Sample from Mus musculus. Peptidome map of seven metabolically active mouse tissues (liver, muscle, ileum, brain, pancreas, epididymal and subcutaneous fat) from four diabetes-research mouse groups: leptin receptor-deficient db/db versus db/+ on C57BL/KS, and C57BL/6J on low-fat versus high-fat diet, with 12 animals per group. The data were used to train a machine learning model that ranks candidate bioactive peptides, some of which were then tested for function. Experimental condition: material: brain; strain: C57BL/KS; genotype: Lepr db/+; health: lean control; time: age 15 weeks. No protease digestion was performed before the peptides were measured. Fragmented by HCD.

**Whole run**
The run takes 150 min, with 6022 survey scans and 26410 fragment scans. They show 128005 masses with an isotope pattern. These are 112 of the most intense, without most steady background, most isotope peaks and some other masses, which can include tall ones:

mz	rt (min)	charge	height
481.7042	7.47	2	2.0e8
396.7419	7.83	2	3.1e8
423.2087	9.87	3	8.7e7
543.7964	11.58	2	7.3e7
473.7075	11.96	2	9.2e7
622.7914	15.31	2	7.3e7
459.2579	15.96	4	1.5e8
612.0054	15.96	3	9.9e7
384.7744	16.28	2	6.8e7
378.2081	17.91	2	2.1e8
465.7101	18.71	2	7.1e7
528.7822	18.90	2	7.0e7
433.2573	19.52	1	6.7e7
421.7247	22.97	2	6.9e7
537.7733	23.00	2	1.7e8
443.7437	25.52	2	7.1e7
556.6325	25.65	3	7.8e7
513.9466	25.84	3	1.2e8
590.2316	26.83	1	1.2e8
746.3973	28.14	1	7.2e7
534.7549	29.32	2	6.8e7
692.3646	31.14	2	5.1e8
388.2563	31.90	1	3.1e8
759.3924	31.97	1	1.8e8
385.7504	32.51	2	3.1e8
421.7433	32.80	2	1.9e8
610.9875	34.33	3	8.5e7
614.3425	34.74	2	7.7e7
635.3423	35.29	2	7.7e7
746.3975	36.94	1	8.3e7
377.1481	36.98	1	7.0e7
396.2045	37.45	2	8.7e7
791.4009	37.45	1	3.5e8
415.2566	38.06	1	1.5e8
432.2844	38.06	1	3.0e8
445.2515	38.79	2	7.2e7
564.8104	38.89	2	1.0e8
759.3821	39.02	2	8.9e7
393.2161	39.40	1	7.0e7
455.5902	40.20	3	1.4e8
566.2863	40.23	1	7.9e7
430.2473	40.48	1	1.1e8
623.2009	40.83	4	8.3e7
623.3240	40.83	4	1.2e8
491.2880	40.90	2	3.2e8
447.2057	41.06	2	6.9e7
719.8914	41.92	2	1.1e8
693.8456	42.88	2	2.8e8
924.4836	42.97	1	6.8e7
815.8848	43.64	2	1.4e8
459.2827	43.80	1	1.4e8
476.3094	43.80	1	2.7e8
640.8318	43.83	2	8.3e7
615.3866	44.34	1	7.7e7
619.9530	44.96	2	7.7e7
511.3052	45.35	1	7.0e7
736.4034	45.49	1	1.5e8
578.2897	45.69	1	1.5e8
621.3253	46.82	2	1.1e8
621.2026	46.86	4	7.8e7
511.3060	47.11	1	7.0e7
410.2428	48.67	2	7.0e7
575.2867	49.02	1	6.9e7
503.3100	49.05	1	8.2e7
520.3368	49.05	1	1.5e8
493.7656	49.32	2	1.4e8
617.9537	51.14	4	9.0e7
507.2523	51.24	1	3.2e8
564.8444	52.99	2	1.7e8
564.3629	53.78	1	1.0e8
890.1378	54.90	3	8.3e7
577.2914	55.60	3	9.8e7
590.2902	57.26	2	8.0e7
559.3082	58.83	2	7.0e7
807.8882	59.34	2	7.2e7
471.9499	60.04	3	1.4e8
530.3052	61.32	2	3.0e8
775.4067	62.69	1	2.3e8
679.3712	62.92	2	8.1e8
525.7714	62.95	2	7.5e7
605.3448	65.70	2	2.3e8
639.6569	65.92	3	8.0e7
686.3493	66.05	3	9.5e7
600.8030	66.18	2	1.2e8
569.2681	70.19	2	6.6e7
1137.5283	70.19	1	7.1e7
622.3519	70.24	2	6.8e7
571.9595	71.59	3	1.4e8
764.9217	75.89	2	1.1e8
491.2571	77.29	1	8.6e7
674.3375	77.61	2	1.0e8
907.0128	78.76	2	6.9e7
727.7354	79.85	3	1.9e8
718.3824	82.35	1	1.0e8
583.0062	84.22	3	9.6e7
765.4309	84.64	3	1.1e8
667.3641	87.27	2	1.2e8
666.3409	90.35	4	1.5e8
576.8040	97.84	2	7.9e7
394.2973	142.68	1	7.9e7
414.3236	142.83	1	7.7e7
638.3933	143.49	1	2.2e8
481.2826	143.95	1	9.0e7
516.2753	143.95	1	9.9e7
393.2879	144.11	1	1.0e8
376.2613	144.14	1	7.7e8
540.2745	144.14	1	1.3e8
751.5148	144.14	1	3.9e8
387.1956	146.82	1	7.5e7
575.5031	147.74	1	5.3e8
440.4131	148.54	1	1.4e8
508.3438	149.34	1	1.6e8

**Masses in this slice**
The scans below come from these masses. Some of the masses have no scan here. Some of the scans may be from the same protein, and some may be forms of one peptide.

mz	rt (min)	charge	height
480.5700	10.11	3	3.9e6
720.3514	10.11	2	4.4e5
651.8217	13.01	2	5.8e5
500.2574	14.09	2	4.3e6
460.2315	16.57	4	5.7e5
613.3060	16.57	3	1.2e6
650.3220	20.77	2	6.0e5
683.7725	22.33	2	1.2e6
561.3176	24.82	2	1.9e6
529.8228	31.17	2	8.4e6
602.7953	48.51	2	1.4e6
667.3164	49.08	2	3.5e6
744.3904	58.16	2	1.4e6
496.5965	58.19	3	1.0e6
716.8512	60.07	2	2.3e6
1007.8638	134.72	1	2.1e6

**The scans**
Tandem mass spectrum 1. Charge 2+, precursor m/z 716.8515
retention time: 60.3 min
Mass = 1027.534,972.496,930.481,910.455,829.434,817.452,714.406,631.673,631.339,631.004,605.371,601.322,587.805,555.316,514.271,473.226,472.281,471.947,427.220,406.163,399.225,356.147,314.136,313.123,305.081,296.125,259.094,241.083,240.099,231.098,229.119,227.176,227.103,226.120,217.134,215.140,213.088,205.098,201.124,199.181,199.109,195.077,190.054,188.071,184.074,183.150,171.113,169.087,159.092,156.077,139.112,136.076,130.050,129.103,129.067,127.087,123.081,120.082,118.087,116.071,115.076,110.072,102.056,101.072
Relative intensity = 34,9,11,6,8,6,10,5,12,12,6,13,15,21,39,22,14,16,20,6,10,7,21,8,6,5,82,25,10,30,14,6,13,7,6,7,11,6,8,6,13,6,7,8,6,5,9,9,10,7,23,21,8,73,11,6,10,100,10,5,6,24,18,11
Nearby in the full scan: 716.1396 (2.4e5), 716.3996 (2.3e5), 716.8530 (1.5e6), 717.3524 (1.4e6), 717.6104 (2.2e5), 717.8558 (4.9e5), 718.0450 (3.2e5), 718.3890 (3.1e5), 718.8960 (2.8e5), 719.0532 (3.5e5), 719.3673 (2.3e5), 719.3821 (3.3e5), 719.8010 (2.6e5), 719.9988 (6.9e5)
Fragment annotation:
102.06 a1
118.09 y1
120.08 imm(F)
171.11 internal PT-CO
199.11 internal PT
227.10 internal PE
229.12 y2-H2O
231.10 a2
241.08 b2-H2O
259.09 b2
296.13 internal PTD-H2O
314.14 internal PTD
356.15 internal PEE
406.16 b3
427.22 internal PTDL
473.23 y4
514.27 y9(2+)
555.32 internal PTDLK
587.81 y10(2+)
601.32 y5
714.41 y6
829.43 y7
930.48 y8
1027.53 y9
Best match: EEFPTDLKPEEV
Conf.: near certain, 99%

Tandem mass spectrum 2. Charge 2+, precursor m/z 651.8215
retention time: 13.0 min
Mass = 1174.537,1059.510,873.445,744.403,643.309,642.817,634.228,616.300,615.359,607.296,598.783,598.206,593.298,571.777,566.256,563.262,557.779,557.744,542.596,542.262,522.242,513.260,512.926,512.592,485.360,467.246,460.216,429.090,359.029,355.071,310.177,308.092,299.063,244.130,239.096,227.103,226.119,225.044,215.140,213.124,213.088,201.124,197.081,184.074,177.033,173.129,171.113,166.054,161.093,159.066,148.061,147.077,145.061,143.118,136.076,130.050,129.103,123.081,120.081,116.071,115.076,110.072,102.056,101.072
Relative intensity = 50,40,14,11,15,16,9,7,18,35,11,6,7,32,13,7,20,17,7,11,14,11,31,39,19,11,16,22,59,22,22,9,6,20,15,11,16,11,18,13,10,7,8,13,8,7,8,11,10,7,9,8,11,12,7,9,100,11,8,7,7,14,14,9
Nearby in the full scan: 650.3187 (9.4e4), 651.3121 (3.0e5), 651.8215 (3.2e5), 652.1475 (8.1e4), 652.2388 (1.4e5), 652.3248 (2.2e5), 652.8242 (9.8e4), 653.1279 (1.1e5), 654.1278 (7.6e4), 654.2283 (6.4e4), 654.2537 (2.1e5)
Fragment annotation:
101.07 imm(Q)
102.06 imm(E)
161.09 y2
226.12 b2-H2O
227.10 b2-NH3
244.13 b2
522.24 b9(2+)
563.26 b10-NH3(2+)
571.78 b10(2+)
598.78 b11-NH3(2+)
607.30 b11(2+)
615.36 y6
642.82 precursor-H2O(2+)
643.31 precursor-NH3(2+)
744.40 y7
873.45 y8
1059.51 y10
1174.54 y11
Best match: KDGEEEARQVAA
Conf.: near certain, 99%

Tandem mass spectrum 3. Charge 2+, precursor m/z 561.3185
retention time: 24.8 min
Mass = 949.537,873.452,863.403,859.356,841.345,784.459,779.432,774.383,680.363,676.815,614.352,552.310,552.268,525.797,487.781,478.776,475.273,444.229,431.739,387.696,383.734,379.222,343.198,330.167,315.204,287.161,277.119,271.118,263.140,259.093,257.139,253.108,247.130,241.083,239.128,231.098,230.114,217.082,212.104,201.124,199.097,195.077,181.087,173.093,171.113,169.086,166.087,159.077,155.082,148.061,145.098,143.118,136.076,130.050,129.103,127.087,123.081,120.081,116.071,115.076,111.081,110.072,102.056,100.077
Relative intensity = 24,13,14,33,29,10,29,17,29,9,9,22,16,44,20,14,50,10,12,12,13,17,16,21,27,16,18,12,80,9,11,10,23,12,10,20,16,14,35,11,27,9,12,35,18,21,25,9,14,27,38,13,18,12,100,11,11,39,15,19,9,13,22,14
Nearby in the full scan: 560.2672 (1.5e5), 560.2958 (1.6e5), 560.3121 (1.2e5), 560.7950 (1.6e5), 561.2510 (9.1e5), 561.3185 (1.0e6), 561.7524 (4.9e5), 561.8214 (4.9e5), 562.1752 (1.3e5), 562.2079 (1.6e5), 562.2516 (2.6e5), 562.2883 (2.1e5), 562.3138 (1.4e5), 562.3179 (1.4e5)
Fragment annotation:
102.06 imm(E)
120.08 imm(F)
145.10 a2
155.08 b2-H2O
166.09 y1
173.09 b2
212.10 b3-H2O
230.11 b3
277.12 y2-H2O
315.20 a4
343.20 b4
475.27 y8(2+)
478.78 b9(2+)
525.80 y9(2+)
552.27 y4
552.31 precursor-H2O(2+)
680.36 y5
779.43 y6
949.54 y8
Best match: ATGLVKKEEF
Conf.: near certain, 99%

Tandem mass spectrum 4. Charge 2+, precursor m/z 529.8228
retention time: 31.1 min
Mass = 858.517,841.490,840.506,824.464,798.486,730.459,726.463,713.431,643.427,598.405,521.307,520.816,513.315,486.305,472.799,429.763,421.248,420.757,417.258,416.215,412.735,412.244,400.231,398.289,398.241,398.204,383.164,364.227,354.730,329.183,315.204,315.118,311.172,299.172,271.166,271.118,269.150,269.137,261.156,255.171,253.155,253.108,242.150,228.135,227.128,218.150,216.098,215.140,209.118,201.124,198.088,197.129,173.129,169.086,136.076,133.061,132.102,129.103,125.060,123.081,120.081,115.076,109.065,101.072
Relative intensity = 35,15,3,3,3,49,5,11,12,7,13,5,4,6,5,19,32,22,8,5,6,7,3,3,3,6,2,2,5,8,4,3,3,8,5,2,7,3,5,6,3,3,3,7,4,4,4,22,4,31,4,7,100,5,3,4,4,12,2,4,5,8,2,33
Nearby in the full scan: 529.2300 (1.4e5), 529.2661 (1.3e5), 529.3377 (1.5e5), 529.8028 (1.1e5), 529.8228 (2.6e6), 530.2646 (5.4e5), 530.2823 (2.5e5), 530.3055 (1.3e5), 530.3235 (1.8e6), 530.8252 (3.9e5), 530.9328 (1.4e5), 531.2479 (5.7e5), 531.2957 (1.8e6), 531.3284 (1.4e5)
Fragment annotation:
101.07 imm(Q)
133.06 y1
173.13 a2
198.09 internal QS-H2O
201.12 b2
216.10 internal QS
242.15 internal LQ
261.16 y2
311.17 b3-H2O
329.18 b3
398.20 b4-H2O
398.29 internal LRK
400.23 y3-NH3
416.22 b4
417.26 y3
420.76 y7-H2O(2+)
421.25 y7-NH3(2+)
429.76 y7(2+)
486.31 y8(2+)
513.32 y4-NH3
520.82 precursor-H2O(2+)
521.31 precursor-NH3(2+)
643.43 y5
713.43 y6-NH3
730.46 y6
798.49 b7
840.51 y7-H2O
841.49 y7-NH3
858.52 y7
Best match: SLQSILRKN
Conf.: near certain, 99%

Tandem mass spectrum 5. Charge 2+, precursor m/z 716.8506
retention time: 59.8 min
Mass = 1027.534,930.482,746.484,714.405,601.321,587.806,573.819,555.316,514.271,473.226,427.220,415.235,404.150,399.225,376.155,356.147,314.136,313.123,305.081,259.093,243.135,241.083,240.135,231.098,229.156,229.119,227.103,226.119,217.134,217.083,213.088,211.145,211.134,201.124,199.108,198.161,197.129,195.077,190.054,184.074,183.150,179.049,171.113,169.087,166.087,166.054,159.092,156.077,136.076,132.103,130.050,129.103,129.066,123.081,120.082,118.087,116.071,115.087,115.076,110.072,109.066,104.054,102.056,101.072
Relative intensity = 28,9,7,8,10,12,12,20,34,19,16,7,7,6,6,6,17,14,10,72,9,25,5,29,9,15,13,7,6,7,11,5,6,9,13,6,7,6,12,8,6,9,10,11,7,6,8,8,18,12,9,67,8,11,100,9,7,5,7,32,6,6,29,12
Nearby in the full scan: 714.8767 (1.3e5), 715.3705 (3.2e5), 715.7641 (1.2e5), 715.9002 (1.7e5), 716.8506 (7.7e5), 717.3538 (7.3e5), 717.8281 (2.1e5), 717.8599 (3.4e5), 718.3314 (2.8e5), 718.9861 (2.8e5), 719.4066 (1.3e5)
Same precursor as scan 1. The peaks in common include that scan's y1, y4, y5, y6, y8, y9, y9(2+) and y10(2+).
Fragment annotation:
102.06 a1
118.09 y1
120.08 imm(F)
171.11 internal PT-CO
199.11 internal PT
217.08 internal TD
227.10 internal PE
229.12 y2-H2O
231.10 a2
241.08 b2-H2O
259.09 b2
314.14 internal PTD
356.15 internal PEE
427.22 internal PTDL
473.23 y4
514.27 y9(2+)
555.32 internal PTDLK
587.81 y10(2+)
601.32 y5
714.41 y6
930.48 y8
1027.53 y9
Best match: EEFPTDLKPEEV
Conf.: near certain, 99%

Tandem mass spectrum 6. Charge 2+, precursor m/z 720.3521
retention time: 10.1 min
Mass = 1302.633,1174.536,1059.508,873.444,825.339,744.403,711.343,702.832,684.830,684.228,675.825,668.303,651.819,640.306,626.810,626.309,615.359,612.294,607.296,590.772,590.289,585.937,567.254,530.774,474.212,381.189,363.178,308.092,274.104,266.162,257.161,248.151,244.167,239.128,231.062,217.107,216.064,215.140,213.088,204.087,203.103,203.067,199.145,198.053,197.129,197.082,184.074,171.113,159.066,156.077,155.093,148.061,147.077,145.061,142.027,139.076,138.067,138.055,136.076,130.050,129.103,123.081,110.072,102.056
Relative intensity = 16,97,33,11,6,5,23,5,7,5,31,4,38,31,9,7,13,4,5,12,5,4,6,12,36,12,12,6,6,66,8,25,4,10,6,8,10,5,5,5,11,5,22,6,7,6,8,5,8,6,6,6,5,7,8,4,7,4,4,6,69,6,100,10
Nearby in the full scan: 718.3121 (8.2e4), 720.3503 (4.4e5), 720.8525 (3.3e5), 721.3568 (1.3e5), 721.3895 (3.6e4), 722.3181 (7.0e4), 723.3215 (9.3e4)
Against scan 2, the neutral mass is about 137.06 Da heavier. Shared peaks include that scan's y6, y7, y8, y10 and y11. Moved by the same mass, divided by the ion's charge: scan 2's b2 to 381.19 (b3 here), b9(2+) to 590.77 (b10(2+) here), b10(2+) to 640.31 (b11(2+) here), b11(2+) to 675.83 (b12(2+) here).
Fragment annotation:
102.06 imm(E)
110.07 imm(H)
171.11 internal VA
248.15 b2-H2O
266.16 b2
363.18 b3-H2O
381.19 b3
567.25 b5
590.77 b10(2+)
615.36 y6
640.31 b11(2+)
651.82 y12(2+)
675.83 b12(2+)
711.34 precursor-H2O(2+)
744.40 y7
825.34 b7
873.44 y8
1059.51 y10
1174.54 y11
1302.63 y12
Best match: HKDGEEEARQVAA
Conf.: near certain, 99%

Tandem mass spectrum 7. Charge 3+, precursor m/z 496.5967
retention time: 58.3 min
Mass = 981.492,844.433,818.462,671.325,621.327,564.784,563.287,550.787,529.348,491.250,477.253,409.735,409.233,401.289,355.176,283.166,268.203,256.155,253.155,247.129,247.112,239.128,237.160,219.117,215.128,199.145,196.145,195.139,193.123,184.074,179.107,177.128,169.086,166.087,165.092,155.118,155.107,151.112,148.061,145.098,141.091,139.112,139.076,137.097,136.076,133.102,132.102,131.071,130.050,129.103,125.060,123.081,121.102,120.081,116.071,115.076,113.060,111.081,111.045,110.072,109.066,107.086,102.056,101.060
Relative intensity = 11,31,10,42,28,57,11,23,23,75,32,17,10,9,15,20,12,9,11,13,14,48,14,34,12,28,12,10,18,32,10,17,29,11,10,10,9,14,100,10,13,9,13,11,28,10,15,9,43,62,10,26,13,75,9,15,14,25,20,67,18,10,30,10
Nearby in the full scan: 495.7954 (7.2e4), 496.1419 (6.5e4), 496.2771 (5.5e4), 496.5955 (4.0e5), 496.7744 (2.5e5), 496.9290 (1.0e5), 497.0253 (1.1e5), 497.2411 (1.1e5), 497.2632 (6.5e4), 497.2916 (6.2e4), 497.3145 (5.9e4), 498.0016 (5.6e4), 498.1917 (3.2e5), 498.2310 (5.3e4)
Fragment annotation:
102.06 a1
110.07 imm(H)
120.08 imm(F)
130.05 y1-H2O
148.06 y1
247.13 y2
491.25 b8(2+)
564.78 b9(2+)
621.33 b10(2+)
844.43 b7
981.49 b8
Best match: ERPVFTNHFLVE
Conf.: very likely, 90%

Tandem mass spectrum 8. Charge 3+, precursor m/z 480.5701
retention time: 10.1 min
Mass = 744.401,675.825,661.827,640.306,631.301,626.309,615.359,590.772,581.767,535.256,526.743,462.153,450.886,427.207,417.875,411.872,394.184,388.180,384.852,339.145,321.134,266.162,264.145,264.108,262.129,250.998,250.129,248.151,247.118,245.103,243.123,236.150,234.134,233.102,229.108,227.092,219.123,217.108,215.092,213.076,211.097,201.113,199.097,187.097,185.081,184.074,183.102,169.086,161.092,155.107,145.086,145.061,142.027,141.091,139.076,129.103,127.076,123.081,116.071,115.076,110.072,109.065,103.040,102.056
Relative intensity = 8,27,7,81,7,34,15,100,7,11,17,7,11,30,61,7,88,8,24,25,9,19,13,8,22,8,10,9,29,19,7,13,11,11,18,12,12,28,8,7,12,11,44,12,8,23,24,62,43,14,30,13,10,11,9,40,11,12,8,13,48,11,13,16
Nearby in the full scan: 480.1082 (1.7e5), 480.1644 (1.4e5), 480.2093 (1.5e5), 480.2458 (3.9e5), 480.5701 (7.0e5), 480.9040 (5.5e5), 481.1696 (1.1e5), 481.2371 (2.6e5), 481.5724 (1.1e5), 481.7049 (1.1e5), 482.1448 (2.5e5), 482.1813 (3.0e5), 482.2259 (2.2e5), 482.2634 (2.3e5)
Same neutral mass as scan 6, in a different charge state and at about the same time. Recurring here: scan 6's b2, b10(2+), b11(2+), b12(2+), y6 and y7.
Fragment annotation:
102.06 imm(E)
110.07 imm(H)
161.09 y2
211.10 b4-NH3(2+)
248.15 b2-H2O
266.16 b2
526.74 b9(2+)
581.77 b10-H2O(2+)
590.77 b10(2+)
615.36 y6
631.30 b11-H2O(2+)
640.31 b11(2+)
675.83 b12(2+)
744.40 y7
Best match: HKDGEEEARQVAA
Conf.: near certain, 98%

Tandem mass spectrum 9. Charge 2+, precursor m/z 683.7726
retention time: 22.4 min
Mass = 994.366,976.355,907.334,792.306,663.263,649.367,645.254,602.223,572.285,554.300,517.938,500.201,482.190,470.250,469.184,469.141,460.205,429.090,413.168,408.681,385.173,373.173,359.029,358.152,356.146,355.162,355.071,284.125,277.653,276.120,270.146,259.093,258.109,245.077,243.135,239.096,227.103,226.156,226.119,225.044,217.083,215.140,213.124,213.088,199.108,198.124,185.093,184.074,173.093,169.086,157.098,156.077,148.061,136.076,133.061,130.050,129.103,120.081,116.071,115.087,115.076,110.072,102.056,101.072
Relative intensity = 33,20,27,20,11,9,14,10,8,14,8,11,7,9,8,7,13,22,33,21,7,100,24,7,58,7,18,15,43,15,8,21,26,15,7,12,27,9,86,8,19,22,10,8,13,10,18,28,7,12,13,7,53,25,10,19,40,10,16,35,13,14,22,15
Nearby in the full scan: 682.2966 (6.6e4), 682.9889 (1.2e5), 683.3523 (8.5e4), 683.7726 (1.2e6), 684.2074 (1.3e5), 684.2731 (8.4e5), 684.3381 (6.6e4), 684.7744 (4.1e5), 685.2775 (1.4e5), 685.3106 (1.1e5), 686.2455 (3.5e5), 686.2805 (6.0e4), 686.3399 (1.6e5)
Fragment annotation:
101.07 imm(Q)
102.06 imm(E)
130.05 y1-H2O
136.08 imm(Y)
148.06 y1
157.10 internal SP-CO
185.09 internal SP
198.12 internal PQ-CO
199.11 a2
217.08 internal ES
226.12 internal PQ
227.10 b2
245.08 internal ED
258.11 y2-H2O
259.09 y2-NH3
276.12 y2
284.13 b3
355.16 y3-H2O
356.15 y3-NH3
373.17 y3
385.17 a4
413.17 b4
460.21 y4
482.19 b5-H2O
500.20 b5
645.25 b6-H2O
663.26 b6
792.31 b7
907.33 b8
976.36 b9-H2O
994.37 b9
Best match: PEGESYEDSPQE
Conf.: near certain, 99%

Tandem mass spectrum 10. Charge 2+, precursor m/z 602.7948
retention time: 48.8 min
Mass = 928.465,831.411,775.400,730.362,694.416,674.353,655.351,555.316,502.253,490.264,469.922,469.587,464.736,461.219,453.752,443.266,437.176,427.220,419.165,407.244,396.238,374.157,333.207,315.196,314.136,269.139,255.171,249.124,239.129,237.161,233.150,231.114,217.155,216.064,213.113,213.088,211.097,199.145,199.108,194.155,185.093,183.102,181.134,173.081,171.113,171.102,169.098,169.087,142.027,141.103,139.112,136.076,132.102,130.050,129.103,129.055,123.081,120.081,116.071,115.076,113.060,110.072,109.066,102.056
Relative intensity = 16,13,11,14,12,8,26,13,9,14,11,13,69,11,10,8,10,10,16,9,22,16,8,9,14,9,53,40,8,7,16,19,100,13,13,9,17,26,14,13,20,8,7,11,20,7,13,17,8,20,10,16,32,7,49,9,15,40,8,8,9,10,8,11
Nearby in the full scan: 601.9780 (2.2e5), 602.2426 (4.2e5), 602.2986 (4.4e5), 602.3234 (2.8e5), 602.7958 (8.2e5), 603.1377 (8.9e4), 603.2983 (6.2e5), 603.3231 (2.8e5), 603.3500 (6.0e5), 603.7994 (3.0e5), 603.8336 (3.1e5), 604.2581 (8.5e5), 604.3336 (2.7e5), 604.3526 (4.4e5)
Fragment annotation:
102.06 a1
120.08 imm(F)
130.05 y1-H2O
249.12 a2
314.14 internal PTD
374.16 y3
464.74 b8(2+)
502.25 y4
730.36 y6
831.41 b7
928.47 b8
Best match: EFPTDLKPEE
Conf.: very likely, 90%

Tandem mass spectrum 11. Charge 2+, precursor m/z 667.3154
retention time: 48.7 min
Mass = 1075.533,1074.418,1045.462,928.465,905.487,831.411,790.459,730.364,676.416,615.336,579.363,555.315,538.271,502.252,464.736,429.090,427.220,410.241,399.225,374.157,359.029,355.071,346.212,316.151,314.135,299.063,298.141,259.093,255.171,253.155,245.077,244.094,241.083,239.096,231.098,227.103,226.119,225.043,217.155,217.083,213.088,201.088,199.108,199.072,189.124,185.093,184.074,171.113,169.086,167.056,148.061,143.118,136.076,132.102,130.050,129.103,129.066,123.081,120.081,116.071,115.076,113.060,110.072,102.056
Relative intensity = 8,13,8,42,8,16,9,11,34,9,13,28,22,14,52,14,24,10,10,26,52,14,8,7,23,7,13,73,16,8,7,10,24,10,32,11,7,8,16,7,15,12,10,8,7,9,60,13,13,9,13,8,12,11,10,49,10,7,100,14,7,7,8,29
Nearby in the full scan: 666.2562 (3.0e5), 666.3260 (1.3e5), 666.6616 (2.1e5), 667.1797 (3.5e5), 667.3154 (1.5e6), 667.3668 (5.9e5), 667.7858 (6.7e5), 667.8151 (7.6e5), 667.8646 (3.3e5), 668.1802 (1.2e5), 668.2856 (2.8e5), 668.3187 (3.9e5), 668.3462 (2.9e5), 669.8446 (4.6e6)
Relative to scan 5, this peptide measures about 99.07 Da lighter. Shared peaks include that scan's b2. Shifted by that mass: scan 5's y4 to 374.16 (y3 here), y5 to 502.25 (y4 here), y6 to 615.34 (y5 here), y8 to 831.41 (y7 here), y9 to 928.47 (y8 here).
Fragment annotation:
102.06 a1
120.08 imm(F)
130.05 y1-H2O
148.06 y1
171.11 internal PT-CO
199.07 internal TD-H2O
199.11 internal PT
217.08 internal TD
227.10 internal PE
231.10 a2
241.08 b2-H2O
259.09 b2
314.14 internal PTD
374.16 y3
427.22 internal PTDL
464.74 y8(2+)
502.25 y4
538.27 y9(2+)
555.32 internal PTDLK
615.34 y5
730.36 y6
831.41 y7
928.47 y8
1075.53 y9
Best match: EEFPTDLKPEE
Conf.: near certain, 99%

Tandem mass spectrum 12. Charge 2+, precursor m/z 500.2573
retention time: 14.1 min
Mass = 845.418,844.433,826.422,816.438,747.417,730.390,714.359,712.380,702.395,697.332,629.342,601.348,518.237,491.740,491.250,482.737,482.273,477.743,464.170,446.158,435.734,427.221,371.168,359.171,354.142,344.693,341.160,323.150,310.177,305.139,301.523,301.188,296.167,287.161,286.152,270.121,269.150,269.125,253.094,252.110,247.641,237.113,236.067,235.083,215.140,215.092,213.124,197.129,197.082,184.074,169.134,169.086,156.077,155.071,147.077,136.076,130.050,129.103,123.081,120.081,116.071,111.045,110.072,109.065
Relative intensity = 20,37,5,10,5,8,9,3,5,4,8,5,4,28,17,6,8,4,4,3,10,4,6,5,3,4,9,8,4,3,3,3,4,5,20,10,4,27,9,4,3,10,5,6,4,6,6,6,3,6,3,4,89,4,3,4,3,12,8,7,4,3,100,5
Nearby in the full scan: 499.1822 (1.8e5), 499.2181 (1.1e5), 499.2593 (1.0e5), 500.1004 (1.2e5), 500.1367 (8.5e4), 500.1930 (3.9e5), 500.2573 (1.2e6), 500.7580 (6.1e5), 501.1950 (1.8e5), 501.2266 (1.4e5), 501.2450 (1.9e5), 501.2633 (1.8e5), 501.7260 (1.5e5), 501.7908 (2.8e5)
Fragment annotation:
110.07 imm(H)
120.08 imm(F)
156.08 y1
169.13 internal PV-CO
197.13 internal PV
252.11 y2-H2O
253.09 y2-NH3
269.13 b2-NH3
270.12 y2
286.15 b2
354.14 y3-NH3
371.17 y3
427.22 y7-NH3(2+)
435.73 y7(2+)
482.27 b4
491.25 precursor-H2O(2+)
491.74 precursor-NH3(2+)
518.24 y4
601.35 a5
629.34 b5
697.33 y6-NH3
702.40 a6
712.38 b6-H2O
714.36 y6
730.39 b6
816.44 a7
826.42 b7-H2O
844.43 b7
Best match: ERPVFTNH
Conf.: near certain, 99%

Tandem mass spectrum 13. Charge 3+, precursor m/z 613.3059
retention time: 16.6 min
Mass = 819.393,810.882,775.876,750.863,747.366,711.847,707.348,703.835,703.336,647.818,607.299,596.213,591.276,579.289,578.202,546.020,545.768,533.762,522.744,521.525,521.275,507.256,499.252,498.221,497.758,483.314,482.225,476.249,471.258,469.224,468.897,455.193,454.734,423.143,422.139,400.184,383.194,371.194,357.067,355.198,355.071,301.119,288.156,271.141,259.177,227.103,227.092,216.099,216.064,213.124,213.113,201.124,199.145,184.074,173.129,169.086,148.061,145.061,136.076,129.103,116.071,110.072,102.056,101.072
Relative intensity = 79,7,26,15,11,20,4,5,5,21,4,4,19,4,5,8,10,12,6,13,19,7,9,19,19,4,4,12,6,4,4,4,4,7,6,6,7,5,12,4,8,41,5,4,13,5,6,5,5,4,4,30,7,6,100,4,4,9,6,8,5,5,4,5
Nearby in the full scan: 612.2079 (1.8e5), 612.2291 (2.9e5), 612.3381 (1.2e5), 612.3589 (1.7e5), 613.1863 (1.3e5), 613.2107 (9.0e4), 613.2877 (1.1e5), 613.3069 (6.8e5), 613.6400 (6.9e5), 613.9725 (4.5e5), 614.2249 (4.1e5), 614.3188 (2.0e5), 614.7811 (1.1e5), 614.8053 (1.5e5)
Fragment annotation:
101.07 imm(Q)
110.07 imm(H)
145.06 internal SG
173.13 a2
201.12 b2
216.10 internal SGA
288.16 b3
476.25 y8(2+)
533.76 y9(2+)
591.28 y10(2+)
607.30 precursor-H2O(3+)
647.82 y11(2+)
703.34 y12-NH3(2+)
703.84 y12-NH3(2+) iso1
711.85 y12(2+)
747.37 y13(2+)
775.88 y14(2+)
810.88 y15-NH3(2+)
819.39 y15(2+)
Best match: SLSGAQIDDNNPRRTGH
Conf.: near certain, 99%

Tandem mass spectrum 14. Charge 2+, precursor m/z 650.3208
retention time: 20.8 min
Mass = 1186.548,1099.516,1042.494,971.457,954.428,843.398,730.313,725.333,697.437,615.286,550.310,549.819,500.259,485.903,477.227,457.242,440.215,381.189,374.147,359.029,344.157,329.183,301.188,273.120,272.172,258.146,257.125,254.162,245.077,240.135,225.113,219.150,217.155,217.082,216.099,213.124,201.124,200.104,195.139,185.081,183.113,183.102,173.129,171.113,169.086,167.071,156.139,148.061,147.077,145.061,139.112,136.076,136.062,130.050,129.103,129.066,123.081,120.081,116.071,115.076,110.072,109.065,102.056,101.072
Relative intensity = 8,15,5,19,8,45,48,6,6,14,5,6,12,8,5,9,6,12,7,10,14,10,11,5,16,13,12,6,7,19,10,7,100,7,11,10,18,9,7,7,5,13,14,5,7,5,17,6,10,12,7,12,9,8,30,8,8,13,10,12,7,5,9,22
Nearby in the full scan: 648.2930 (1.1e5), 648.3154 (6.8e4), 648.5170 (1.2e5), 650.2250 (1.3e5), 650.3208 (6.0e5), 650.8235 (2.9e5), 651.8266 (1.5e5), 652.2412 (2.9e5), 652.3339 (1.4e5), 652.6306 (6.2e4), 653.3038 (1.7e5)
Fragment annotation:
101.07 imm(Q)
173.13 a2
183.11 b2-H2O
201.12 b2
216.10 internal SGA
240.14 b3-H2O
254.16 y2-H2O
257.13 internal GAQ
258.15 b3
272.17 y2
301.19 a4
329.18 b4
344.16 internal SGAQ
440.22 b5-NH3
457.24 b5
477.23 y8-H2O(2+)
500.26 y4
615.29 y5
730.31 y6
843.40 y7
954.43 y8-NH3
971.46 y8
1042.49 y9
1099.52 y10
1186.55 y11
Best match: LSGAQIDDNNPR
Conf.: near certain, 99%

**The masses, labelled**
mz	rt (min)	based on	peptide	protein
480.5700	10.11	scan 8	HKDGEEEARQVAA	Pcsk2
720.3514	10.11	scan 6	HKDGEEEARQVAA	Pcsk2
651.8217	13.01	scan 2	KDGEEEARQVAA	Pcsk2
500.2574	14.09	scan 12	ERPVFTNH	Pcsk2
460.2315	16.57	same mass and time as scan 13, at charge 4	SLSGAQIDDNNPRRTGH	Crmp1
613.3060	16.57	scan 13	SLSGAQIDDNNPRRTGH	Crmp1
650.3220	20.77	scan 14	LSGAQIDDNNPR	Crmp1
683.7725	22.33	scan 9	PEGESYEDSPQE	Sncb
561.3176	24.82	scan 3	ATGLVKKEEF	Sncb
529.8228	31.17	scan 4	SLQSILRKN	Pcsk2
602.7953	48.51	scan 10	EFPTDLKPEE	Sncb
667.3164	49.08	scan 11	EEFPTDLKPEE	Sncb
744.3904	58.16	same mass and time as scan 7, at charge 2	ERPVFTNHFLVE	Pcsk2
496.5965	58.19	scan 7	ERPVFTNHFLVE	Pcsk2
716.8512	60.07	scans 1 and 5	EEFPTDLKPEEV	Sncb
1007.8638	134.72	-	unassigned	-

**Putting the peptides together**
- Scans 1, 3, 5, 9, 10 and 11: 5 peptides of Beta-synuclein (Sncb, Q91ZZ3). These scans cover residues 79-97 and 113-124 of its 133 residues.
- Scans 2, 4, 6, 7, 8 and 12: 5 peptides of Neuroendocrine convertase 2 (Pcsk2, P21661). These scans cover residues 25-36, 38-50 and 629-637 of its 637 residues.
- Scans 13 and 14: 2 peptides of Dihydropyrimidinase-related protein 1 (Crmp1, P97427). These scans cover residues 540-556 of its 572 residues.